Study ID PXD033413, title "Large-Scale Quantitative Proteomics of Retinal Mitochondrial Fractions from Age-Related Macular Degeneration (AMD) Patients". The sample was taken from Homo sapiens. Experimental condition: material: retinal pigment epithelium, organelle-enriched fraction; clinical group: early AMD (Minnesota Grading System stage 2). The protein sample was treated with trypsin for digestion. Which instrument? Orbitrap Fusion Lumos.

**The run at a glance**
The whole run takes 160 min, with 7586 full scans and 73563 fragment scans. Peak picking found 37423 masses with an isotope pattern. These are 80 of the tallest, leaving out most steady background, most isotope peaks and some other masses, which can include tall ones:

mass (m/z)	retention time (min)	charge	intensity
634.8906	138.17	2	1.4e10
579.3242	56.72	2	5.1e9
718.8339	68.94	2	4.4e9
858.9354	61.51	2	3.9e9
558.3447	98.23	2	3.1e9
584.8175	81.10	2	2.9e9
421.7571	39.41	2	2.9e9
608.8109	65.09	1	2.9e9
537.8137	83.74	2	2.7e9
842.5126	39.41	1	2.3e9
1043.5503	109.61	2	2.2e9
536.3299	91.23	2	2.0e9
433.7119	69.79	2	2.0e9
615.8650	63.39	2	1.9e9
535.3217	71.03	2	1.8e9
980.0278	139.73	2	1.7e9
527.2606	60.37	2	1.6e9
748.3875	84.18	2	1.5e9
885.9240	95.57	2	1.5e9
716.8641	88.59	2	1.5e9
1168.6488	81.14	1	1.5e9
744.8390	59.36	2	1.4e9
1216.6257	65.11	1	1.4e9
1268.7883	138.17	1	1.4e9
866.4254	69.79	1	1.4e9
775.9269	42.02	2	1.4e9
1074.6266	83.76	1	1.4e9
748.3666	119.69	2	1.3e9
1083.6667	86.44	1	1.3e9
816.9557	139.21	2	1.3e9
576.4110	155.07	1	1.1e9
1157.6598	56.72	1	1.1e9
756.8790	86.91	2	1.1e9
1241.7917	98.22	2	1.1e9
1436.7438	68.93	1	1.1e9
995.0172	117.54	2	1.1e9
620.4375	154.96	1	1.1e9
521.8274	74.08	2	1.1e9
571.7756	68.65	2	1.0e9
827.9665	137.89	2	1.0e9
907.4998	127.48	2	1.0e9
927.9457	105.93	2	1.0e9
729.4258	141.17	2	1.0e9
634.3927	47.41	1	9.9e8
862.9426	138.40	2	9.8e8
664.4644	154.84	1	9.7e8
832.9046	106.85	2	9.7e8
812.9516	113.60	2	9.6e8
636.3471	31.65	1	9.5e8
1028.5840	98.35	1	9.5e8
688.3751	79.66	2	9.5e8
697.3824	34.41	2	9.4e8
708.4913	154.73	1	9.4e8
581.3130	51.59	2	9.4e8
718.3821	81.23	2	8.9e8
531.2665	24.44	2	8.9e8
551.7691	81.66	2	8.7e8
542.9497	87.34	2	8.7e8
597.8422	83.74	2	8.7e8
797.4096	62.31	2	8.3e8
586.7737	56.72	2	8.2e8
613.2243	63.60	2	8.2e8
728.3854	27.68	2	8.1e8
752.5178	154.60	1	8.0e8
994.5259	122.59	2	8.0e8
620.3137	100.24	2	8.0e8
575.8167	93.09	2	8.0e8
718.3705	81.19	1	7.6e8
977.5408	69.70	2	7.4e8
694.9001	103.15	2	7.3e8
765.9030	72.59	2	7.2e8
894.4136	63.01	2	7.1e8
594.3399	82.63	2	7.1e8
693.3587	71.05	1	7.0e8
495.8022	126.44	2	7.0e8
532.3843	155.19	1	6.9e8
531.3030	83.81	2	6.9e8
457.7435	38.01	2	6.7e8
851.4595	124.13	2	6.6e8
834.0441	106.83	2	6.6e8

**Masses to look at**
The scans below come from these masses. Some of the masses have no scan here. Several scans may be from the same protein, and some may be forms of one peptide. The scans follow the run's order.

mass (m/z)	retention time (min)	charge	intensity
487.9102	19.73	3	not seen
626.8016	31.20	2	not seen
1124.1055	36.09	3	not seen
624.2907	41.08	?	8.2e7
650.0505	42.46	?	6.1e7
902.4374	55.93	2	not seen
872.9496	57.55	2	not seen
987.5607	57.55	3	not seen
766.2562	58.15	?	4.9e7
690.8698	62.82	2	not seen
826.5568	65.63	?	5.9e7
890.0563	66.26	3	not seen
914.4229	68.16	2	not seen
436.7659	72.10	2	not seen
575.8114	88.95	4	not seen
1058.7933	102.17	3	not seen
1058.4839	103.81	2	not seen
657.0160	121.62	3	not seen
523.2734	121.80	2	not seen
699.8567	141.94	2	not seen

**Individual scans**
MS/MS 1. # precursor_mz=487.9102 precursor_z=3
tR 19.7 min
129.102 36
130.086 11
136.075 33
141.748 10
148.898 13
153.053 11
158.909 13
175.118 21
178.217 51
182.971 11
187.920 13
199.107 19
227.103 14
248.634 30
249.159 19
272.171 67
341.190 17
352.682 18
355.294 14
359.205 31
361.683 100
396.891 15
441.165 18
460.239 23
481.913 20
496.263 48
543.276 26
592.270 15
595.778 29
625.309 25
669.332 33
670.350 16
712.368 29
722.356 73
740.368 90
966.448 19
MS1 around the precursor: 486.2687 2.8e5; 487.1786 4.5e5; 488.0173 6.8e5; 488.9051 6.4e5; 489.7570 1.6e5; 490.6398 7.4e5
Ions assigned: 175.118: y1, 199.107: PE-CO internal, 227.103: PE internal, 248.634: y4^2+, 272.171: y2, 341.190: b3, 352.682: y6-H2O^2+, 359.205: y3, 361.683: y6^2+, 481.913: precursor-H2O^3+, 496.263: y4, 595.778: b12^2+, 625.309: y5, 669.332: b7, 712.368: a8, 722.356: y6, 740.368: b8
Possible identities:
* SPRPGSSAPEHSPR, probability 0.99
From: Serine/threonine-protein kinase ULK1 (ULK1, O75385)

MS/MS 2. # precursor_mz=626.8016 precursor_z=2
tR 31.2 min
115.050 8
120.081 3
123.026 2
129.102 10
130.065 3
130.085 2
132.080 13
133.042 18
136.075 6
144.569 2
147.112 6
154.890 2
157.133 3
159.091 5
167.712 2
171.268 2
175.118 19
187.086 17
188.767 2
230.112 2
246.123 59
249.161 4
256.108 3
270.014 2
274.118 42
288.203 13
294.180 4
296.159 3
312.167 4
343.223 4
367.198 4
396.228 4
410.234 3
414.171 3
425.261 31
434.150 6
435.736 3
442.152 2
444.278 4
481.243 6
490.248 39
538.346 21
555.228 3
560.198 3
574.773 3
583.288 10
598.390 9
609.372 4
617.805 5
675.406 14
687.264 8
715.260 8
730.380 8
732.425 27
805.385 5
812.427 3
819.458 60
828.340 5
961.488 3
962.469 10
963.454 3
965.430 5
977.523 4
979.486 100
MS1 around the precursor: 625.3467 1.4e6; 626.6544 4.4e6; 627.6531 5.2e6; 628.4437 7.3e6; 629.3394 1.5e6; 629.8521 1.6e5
Ions assigned: 133.042: C(cam) immonium, 159.091: W immonium, 175.118: y1, 246.123: a2, 256.108: b2-H2O, 274.118: b2, 288.203: y2, 410.234: y7^2+, 425.261: y3, 434.150: b3, 442.152: C(cam)SGH internal, 481.243: y8-H2O^2+, 490.248: y8^2+, 538.346: y4, 560.198: b5-H2O, 574.773: y9-NH3^2+, 583.288: y9^2+, 617.805: precursor-H2O^2+, 675.406: y5, 687.264: a6, 715.260: b6, 732.425: y6, 819.458: y7, 828.340: b7, 961.488: y8-H2O, 962.469: y8-NH3, 979.486: y8
Possible identities:
* SWC(cam)SGHLHLR, probability 0.99
From: Patatin-like phospholipase domain-containing protein 6 (PNPLA6, Q8IY17)

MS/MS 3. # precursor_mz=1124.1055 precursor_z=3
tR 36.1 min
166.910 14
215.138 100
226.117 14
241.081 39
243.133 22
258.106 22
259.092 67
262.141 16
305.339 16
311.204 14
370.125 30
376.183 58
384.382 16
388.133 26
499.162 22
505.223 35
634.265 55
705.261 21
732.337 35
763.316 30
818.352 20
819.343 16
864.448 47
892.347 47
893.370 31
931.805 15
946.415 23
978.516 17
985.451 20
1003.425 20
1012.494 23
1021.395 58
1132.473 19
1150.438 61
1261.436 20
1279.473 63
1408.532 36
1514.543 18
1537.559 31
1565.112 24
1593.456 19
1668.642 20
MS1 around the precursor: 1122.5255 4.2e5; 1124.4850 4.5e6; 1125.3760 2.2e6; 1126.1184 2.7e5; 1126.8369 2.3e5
Ions assigned: 215.138: a2, 241.081: EE-H2O internal, 243.133: b2, 258.106: EQ internal, 259.092: EE internal, 262.141: y2, 370.125: EEE-H2O internal, 376.183: y4, 388.133: EEE internal, 505.223: y5, 634.265: y6, 763.316: y7, 892.347: y8, 985.451: b9-H2O, 1021.395: y9, 1150.438: y10, 1279.473: y11, 1408.532: y12, 1537.559: y13
Possible identities:
* EITDGEEKTEGEEEQEEEEEEEEEEGGDK, probability 0.90
From: Protein canopy homolog 4 (CNPY4, Q8N129)

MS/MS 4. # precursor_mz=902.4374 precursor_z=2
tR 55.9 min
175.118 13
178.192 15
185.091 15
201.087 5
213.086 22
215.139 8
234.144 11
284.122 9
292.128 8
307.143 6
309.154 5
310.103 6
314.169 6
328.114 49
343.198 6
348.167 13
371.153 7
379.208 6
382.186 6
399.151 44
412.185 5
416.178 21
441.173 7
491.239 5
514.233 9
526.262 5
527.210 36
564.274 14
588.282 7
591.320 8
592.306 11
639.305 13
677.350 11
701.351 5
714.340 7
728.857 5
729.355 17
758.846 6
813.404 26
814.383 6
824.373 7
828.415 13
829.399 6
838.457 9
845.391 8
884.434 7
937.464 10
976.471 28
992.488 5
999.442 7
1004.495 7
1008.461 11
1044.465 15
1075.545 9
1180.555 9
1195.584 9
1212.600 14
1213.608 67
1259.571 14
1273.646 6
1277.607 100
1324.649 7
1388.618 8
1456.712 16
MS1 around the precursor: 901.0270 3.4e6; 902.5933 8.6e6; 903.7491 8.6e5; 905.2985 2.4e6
Ions assigned: 175.118: y1, 348.167: b3, 491.239: y4, 588.282: y5, 701.351: a6, 728.857: y12^2+, 729.355: b6, 813.404: y7, 828.415: b7, 976.471: y8, 1075.545: y9, 1195.584: y10-NH3, 1212.600: y10, 1456.712: y12
Possible identities:
* (pyro)-QVHPFHVYPQPGMQR, probability 0.99
From: BAG family molecular chaperone regulator 3 (BAG3, O95817)

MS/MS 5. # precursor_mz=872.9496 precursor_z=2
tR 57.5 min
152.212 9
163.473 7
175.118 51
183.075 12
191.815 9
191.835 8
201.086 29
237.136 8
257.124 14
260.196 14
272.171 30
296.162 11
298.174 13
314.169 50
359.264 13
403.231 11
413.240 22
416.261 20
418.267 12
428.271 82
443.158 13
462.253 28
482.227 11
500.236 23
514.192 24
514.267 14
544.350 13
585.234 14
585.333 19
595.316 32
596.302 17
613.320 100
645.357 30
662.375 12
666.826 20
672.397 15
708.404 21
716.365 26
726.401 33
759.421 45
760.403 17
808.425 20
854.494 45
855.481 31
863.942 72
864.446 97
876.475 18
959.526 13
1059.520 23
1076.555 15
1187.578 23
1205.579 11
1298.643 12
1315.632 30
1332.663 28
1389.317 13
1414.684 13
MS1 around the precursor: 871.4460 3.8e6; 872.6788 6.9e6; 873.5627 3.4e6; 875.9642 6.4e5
Ions assigned: 175.118: y1, 183.075: b2-H2O, 201.086: b2, 257.124: QQ internal, 272.171: y2, 296.162: b3-H2O, 314.169: b3, 413.240: b4, 428.271: y3, 666.826: y11^2+, 716.365: y12^2+, 808.425: y14^2+, 863.942: precursor-H2O^2+, 864.446: precursor-NH3^2+, 876.475: y7, 1059.520: y9-NH3, 1076.555: y9, 1187.578: y10-NH3, 1315.632: y11-NH3, 1332.663: y11, 1414.684: y12-NH3
Possible identities:
* EALVQQAEVFSDRPR, probability 0.99
From: Cytochrome P450 2U1 (CYP2U1, Q7Z449)

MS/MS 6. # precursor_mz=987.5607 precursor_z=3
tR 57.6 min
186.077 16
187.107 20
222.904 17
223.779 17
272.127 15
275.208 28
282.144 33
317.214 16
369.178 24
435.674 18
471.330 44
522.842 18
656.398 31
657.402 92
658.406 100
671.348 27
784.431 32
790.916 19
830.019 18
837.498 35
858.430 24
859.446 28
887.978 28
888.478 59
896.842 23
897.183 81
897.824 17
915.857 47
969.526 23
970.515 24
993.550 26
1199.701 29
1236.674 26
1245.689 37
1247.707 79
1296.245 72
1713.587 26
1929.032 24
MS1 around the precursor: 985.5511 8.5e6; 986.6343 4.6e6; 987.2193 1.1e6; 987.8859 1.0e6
Ions assigned: nothing assigned
Possible identities: no peptide assigned

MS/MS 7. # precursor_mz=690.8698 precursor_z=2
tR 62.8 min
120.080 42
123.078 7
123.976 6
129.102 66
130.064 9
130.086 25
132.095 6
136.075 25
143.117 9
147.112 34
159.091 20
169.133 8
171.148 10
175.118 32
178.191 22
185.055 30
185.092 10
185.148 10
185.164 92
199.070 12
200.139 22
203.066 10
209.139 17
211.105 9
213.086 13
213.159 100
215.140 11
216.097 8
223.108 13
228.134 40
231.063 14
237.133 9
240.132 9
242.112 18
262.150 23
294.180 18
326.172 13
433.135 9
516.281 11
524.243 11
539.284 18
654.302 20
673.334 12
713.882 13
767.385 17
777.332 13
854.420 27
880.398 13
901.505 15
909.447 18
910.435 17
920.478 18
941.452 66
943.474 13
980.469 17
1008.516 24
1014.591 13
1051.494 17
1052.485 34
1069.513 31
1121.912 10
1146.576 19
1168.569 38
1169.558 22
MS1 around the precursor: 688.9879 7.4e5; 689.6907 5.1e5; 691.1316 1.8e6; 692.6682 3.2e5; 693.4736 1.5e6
Ions assigned: 120.080: F immonium, 129.102: y1-H2O, 130.086: y1-NH3, 147.112: y1, 185.055: DS-H2O internal, 185.164: a2, 200.139: VQ-CO internal, 203.066: DS internal, 213.159: b2, 216.097: QS internal, 228.134: VQ internal, 294.180: y2, 539.284: y5, 654.302: y6, 767.385: y7, 854.420: y8, 941.452: y9, 1051.494: y10-H2O, 1052.485: y10-NH3, 1069.513: y10, 1168.569: y11
Possible identities:
* LVVQSSIDSSAFK, probability 0.99
From: Mast/stem cell growth factor receptor Kit (KIT, P10721)

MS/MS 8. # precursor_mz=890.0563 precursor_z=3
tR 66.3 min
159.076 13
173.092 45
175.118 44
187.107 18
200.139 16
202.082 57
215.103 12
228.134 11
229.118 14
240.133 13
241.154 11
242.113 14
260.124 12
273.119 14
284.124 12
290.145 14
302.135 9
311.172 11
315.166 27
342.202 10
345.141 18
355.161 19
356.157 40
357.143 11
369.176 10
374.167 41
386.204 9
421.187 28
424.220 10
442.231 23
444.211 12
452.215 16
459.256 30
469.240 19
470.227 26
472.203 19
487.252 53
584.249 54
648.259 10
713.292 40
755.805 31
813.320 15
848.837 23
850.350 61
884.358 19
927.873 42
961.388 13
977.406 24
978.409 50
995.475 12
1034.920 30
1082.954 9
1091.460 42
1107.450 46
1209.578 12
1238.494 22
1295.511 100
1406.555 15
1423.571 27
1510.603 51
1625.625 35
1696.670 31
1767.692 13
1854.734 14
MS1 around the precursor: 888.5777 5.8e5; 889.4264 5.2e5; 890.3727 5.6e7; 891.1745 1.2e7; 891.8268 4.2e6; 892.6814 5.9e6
Ions assigned: 159.076: AS internal, 173.092: b2, 175.118: y1, 187.107: VS internal, 200.139: NI-CO internal, 202.082: SN internal, 215.103: DV internal, 228.134: NI internal, 229.118: ID internal, 242.113: b3-H2O, 260.124: b3, 273.119: y2-NH3, 284.124: DVS-H2O internal, 290.145: y2, 302.135: DVS internal, 315.166: SNI internal, 342.202: IID internal, 345.141: SAAD internal, 356.157: b4-H2O, 374.167: b4, 386.204: ASNI internal, 421.187: y3, 459.256: a5, 469.240: b5-H2O, 470.227: b5-NH3, 487.252: b5, 584.249: y4, 648.259: y10^2+, 713.292: y5, 755.805: y12^2+, 813.320: y13^2+, 848.837: y14^2+, 850.350: y6, 884.358: y15^2+, 927.873: y16^2+, 961.388: y7-NH3, 977.406: y17^2+, 978.409: y7, 1034.920: y18^2+, 1082.954: y19-NH3^2+, 1091.460: y19^2+, 1107.450: y8, 1238.494: y9, 1295.511: y10, 1406.555: y11-NH3, 1423.571: y11, 1510.603: y12, 1625.625: y13, 1696.670: y14, 1767.692: y15, 1854.734: y16
Possible identities:
* TASNIIDVSAADSQGMEQHEYMDR, probability 0.99
From: Ragulator complex protein LAMTOR1 (LAMTOR1, Q6IAA8)

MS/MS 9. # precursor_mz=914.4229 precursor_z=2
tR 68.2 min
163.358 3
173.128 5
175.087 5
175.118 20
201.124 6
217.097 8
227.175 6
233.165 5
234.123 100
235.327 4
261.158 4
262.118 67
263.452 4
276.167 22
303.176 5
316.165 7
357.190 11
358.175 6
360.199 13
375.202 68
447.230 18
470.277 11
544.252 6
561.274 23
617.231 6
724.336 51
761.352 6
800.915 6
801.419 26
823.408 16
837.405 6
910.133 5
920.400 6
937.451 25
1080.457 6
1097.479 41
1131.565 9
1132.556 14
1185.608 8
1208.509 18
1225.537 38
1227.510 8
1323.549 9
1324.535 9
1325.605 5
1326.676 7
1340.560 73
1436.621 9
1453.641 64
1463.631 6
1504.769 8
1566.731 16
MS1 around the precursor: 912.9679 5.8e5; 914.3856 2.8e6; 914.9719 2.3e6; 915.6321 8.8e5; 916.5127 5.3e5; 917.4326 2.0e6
Ions assigned: 175.118: y1, 227.175: IL internal, 233.165: FI-CO internal, 234.123: a2, 261.158: FI internal, 262.118: b2, 303.176: y2, 357.190: b3-H2O, 358.175: b3-NH3, 360.199: y3, 375.202: b3, 447.230: y4, 470.277: b4-H2O, 544.252: y5-NH3, 561.274: y5, 724.336: y6, 823.408: y7, 937.451: y8, 1080.457: y9-NH3, 1097.479: y9, 1208.509: y10-NH3, 1225.537: y10, 1323.549: y11-NH3, 1340.560: y11, 1436.621: y12-NH3, 1453.641: y12, 1566.731: y13
Possible identities:
* NFILDQC(cam)NVYNSGQR, probability 0.99
From: Heterogeneous nuclear ribonucleoprotein U-like protein 2 (HNRNPUL2, Q1KMD3)

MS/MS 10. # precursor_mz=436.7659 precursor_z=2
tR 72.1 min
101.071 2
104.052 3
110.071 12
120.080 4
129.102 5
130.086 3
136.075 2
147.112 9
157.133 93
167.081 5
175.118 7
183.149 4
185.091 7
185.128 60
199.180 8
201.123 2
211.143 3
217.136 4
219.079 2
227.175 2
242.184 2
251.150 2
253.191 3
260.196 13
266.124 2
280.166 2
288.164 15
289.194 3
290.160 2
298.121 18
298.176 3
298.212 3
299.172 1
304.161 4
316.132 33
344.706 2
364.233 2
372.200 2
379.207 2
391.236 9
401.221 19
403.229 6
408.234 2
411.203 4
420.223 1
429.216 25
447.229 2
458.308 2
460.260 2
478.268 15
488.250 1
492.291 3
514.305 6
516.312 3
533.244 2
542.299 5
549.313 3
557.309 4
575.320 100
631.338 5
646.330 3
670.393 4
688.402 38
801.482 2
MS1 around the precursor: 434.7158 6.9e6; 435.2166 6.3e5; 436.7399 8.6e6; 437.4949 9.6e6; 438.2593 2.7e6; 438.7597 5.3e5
Ions assigned: 104.052: M immonium, 129.102: y1-H2O, 130.086: y1-NH3, 147.112: y1, 157.133: a2, 167.081: PS-H2O internal, 183.149: LP-CO internal, 185.091: PS internal, 185.128: b2, 211.143: LP internal, 219.079: SM internal, 242.184: y2-H2O, 260.196: y2, 280.166: LPS-H2O internal, 288.164: y5^2+, 298.121: PSM-H2O internal, 298.176: LPS internal, 298.212: b3, 316.132: PSM internal, 344.706: y6^2+, 391.236: y3, 429.216: LPSM internal, 460.260: y4-H2O, 478.268: y4, 557.309: y5-H2O, 575.320: y5, 670.393: y6-H2O, 688.402: y6, 801.482: y7
Possible identities:
* ALLPSMIK, probability 0.99
From: Dehydrogenase/reductase SDR family member 7B (DHRS7B, Q6IAN0)
Further peaks fit a co-eluting peptide: LLHQLADLVER (3+), giving 175.118: y1, 227.175: b2, 304.161: y2, 364.233: b3, 403.229: y3, 492.291: b4, 516.312: y4, 631.338: y5

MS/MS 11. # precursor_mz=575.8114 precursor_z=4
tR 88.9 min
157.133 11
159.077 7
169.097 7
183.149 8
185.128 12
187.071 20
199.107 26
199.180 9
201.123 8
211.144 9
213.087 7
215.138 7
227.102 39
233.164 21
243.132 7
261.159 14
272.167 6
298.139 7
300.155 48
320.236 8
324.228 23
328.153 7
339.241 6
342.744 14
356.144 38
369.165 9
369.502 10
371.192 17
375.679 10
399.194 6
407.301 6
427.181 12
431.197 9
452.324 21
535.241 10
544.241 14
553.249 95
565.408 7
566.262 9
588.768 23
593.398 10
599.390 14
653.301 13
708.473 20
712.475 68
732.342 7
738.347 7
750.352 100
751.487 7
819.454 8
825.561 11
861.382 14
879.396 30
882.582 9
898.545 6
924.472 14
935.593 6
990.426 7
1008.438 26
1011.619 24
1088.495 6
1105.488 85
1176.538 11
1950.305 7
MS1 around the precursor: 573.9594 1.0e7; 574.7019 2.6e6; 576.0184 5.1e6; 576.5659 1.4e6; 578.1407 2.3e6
Ions assigned: 157.133: LA-CO internal, 159.077: GE-CO internal, 169.097: AP internal, 183.149: PL-CO internal, 185.128: LA internal, 187.071: GE internal, 199.107: PE-CO internal, 211.144: PL internal, 215.138: EL-CO internal, 227.102: PE internal, 233.164: a2, 243.132: EL internal, 261.159: b2, 298.139: APE internal, 300.155: IGE internal, 324.228: PLL internal, 339.241: LKP internal, 356.144: PEE internal, 369.165: y10^3+, 369.502: y10^3+ isotope, 371.192: GELA internal, 375.679: y7^2+, 427.181: APEE internal, 431.197: y8-H2O^2+, 452.324: LKPL internal, 544.241: y10-H2O^2+, 553.249: y10^2+, 566.262: y5, 588.768: y11^2+, 599.390: b5, 653.301: y6, 712.475: b6, 732.342: y7-H2O, 738.347: y14^2+, 750.352: y7, 825.561: b7, 861.382: y8-H2O, 879.396: y8, 882.582: b8, 990.426: y9-H2O, 1008.438: y9, 1011.619: b9, 1105.488: y10, 1176.538: y11
Possible identities:
* FLKPLLIGELAPEEPSQD(-h2o)HGK, probability 0.75
* FLKPLLIGELAPEEPS(-h2o)QDHGK, probability 0.05
These differ only in where the modification sits.
From: Acyl-CoA 6-desaturase (FADS2, O95864)

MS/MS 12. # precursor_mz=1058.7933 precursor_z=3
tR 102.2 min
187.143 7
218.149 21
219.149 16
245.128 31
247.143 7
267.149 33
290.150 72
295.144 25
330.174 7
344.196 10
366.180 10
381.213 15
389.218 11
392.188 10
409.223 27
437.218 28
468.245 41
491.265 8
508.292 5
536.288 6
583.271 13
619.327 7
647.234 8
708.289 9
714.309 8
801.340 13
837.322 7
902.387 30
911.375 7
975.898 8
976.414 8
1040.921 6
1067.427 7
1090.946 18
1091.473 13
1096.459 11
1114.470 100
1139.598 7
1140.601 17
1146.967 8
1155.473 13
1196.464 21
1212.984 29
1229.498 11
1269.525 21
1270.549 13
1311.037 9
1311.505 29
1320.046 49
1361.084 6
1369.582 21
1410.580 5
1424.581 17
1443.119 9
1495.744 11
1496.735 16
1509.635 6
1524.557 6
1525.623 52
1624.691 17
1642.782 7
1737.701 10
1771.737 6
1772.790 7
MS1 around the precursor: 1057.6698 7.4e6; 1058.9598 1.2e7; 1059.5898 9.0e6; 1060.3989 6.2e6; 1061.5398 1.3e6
Ions assigned: 218.149: y2, 219.149: FV-CO internal, 247.143: FV internal, 267.149: FF-CO internal, 290.150: b3, 295.144: FF internal, 366.180: AFF internal, 381.213: y3, 409.223: a4, 437.218: b4, 468.245: y4, 508.292: a5, 536.288: b5, 583.271: y5, 619.327: b6-H2O, 647.234: PDTSMD internal, 714.309: y6, 801.340: y7, 902.387: y8, 911.375: y16^2+, 975.898: y17^2+, 1090.946: y19^2+, 1096.459: y10-H2O, 1114.470: y10, 1155.473: y20^2+, 1212.984: y21^2+, 1229.498: y11, 1269.525: y22^2+, 1311.037: y23-H2O^2+, 1320.046: y23^2+, 1369.582: y24^2+, 1443.119: y25^2+
Possible identities:
* AAFFVTLDETEEGYRSEDPDTSMDSYAK, probability 0.99
From: Carnitine O-palmitoyltransferase 1, liver isoform (CPT1A, P50416)

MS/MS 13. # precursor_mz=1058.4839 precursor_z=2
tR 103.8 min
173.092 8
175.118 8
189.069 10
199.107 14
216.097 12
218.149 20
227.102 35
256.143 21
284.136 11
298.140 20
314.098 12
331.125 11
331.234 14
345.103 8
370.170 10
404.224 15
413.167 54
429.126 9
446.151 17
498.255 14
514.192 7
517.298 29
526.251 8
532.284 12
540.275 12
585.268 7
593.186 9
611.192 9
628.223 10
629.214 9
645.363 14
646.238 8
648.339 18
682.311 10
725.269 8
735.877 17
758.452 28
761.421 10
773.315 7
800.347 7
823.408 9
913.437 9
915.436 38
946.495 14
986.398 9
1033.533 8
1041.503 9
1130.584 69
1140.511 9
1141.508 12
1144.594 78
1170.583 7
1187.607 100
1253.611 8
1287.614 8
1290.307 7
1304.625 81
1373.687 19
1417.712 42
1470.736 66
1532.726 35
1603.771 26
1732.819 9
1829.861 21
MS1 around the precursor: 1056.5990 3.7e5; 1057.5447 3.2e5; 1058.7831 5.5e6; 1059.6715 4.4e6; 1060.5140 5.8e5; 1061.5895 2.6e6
Ions assigned: 173.092: a2, 218.149: y2, 331.125: TND internal, 331.234: y3, 345.103: NDD internal, 370.170: PSGQ internal, 446.151: TNDD internal, 514.192: DDPW internal, 517.298: y5, 628.223: b6-H2O, 646.238: b6, 648.339: y6, 725.269: b7-H2O, 735.877: y14^2+, 761.421: y7, 946.495: y9, 1033.533: y10, 1130.584: y11, 1170.583: y12-NH3, 1187.607: y12, 1373.687: y13, 1470.736: y14
Possible identities:
* EATNDDPWGPSGQLMGEIAK, probability 0.99
From: Clathrin interactor 1 (CLINT1, Q14677)

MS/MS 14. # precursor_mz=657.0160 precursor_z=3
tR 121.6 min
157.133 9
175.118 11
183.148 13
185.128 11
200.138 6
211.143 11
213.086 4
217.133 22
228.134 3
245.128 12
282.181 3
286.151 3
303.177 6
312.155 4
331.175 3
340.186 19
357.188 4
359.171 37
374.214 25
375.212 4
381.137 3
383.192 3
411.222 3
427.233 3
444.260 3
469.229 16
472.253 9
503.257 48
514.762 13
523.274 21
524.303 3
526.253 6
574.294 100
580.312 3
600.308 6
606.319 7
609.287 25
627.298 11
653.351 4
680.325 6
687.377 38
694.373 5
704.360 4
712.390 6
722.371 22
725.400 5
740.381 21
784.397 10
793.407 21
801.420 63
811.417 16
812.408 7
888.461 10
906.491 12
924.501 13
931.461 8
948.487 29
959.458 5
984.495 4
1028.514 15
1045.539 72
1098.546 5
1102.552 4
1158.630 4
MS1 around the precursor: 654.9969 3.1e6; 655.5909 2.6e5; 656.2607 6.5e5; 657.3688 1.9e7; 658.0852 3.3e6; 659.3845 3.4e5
Ions assigned: 157.133: a2, 175.118: y1, 183.148: PL-CO internal, 185.128: b2, 200.138: NL-CO internal, 211.143: PL internal, 217.133: PF-CO internal, 228.134: NL internal, 245.128: PF internal, 282.181: b3, 286.151: y2-NH3, 303.177: y2, 340.186: PLE internal, 357.188: y3-NH3, 359.171: PFN internal, 374.214: y3, 411.222: APLE internal, 469.229: PLEE internal, 472.253: LPFN internal, 503.257: y4, 514.762: y9-NH3^2+, 523.274: y9^2+, 524.303: b5, 526.253: PLEEG internal, 574.294: y5, 627.298: PLEEGT internal, 653.351: b6, 687.377: y6, 784.397: y7-NH3, 793.407: b8-H2O, 801.420: y7, 811.417: b8, 906.491: b9-H2O, 924.501: b9, 931.461: y8-NH3, 948.487: y8, 1028.514: y9-NH3, 1045.539: y9, 1158.630: y10
Possible identities:
* IAPLEEGTLPFNLAEAQR, probability 0.99
From: Electrogenic aspartate/glutamate antiporter SLC25A13, mitochondrial (SLC25A13, Q9UJS0)

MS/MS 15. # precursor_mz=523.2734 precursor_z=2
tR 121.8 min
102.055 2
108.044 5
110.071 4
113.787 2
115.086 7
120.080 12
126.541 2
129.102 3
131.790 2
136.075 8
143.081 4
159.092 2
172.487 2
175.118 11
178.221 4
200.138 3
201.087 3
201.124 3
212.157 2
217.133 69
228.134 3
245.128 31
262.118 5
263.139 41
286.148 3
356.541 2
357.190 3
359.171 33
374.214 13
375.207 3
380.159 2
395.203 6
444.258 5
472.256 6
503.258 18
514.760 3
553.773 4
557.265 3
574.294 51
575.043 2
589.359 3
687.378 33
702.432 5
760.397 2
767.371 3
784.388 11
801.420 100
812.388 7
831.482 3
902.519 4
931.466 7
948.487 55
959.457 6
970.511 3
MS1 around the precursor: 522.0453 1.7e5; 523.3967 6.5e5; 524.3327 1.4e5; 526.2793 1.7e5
Against scan 14, this peptide measures about 923.49 Da lighter. Shared peaks include scan 14's y1, y3, y4, y5, y6, y7 and y8.
Ions assigned: 102.055: E immonium, 120.080: F immonium, 175.118: y1, 200.138: NL-CO internal, 201.087: AE internal, 217.133: a2, 228.134: NL internal, 245.128: b2, 262.118: FN internal, 286.148: y2-NH3, 357.190: y3-NH3, 359.171: b3, 374.214: y3, 444.258: a4, 472.256: b4, 503.258: y4, 514.760: precursor-NH3^2+, 557.265: y5-NH3, 574.294: y5, 687.378: y6, 784.388: y7-NH3, 801.420: y7, 931.466: y8-NH3, 948.487: y8
Possible identities:
* PFNLAEAQR, probability 0.99
From: Electrogenic aspartate/glutamate antiporter SLC25A13, mitochondrial (SLC25A13, Q9UJS0)

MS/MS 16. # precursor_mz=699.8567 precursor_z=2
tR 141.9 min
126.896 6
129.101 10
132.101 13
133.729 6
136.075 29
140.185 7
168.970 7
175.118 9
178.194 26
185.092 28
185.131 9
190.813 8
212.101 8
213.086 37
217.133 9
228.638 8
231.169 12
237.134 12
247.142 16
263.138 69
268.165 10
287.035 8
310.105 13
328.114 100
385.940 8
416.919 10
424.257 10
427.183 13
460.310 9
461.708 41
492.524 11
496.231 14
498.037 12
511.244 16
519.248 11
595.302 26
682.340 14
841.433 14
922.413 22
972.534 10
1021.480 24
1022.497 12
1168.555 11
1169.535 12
Ions assigned: 132.101: y1, 185.092: a2, 213.086: b2, 231.169: y2, 237.134: HV internal, 247.142: VF internal, 310.105: b3-H2O, 328.114: b3, 427.183: b4, 461.708: b8^2+, 496.231: NMLH internal, 511.244: b9^2+, 922.413: b8, 972.534: y8, 1021.480: b9, 1168.555: b10
Possible identities:
* DPDVNMLHVFVL, probability 0.99
From: Acyl-CoA 6-desaturase (FADS2, O95864)

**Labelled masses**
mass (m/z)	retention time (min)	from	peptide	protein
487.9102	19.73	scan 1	SPRPGSSAPEHSPR	ULK1
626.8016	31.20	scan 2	SWC(cam)SGHLHLR	PNPLA6
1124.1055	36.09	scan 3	EITDGEEKTEGEEEQEEEEEEEEEEGGDK	CNPY4
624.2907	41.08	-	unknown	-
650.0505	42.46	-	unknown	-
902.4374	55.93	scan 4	(pyro)-QVHPFHVYPQPGMQR	BAG3
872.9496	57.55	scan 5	EALVQQAEVFSDRPR	CYP2U1
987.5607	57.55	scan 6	unknown	-
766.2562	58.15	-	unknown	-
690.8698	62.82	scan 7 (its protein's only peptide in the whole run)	LVVQSSIDSSAFK	KIT (rests on one peptide)
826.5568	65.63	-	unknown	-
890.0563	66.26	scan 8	TASNIIDVSAADSQGMEQHEYMDR	LAMTOR1
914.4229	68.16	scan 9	NFILDQC(cam)NVYNSGQR	HNRNPUL2
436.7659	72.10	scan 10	ALLPSMIK	DHRS7B
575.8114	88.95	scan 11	FLKPLLIGELAPEEPSQD(-h2o)HGK (site uncertain)	FADS2
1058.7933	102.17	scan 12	AAFFVTLDETEEGYRSEDPDTSMDSYAK	CPT1A
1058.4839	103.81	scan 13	EATNDDPWGPSGQLMGEIAK	CLINT1
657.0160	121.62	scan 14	IAPLEEGTLPFNLAEAQR	SLC25A13
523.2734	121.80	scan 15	PFNLAEAQR	SLC25A13
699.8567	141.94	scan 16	DPDVNMLHVFVL	FADS2

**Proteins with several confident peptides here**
- Scans 11 and 16: 2 peptides of Acyl-CoA 6-desaturase (FADS2, O95864). These scans cover residues 85-105 and 230-241 of its 444 residues.
- Scans 14 and 15: 2 peptides of Electrogenic aspartate/glutamate antiporter SLC25A13, mitochondrial (SLC25A13, Q9UJS0). These scans cover residues 293-310 of its 675 residues.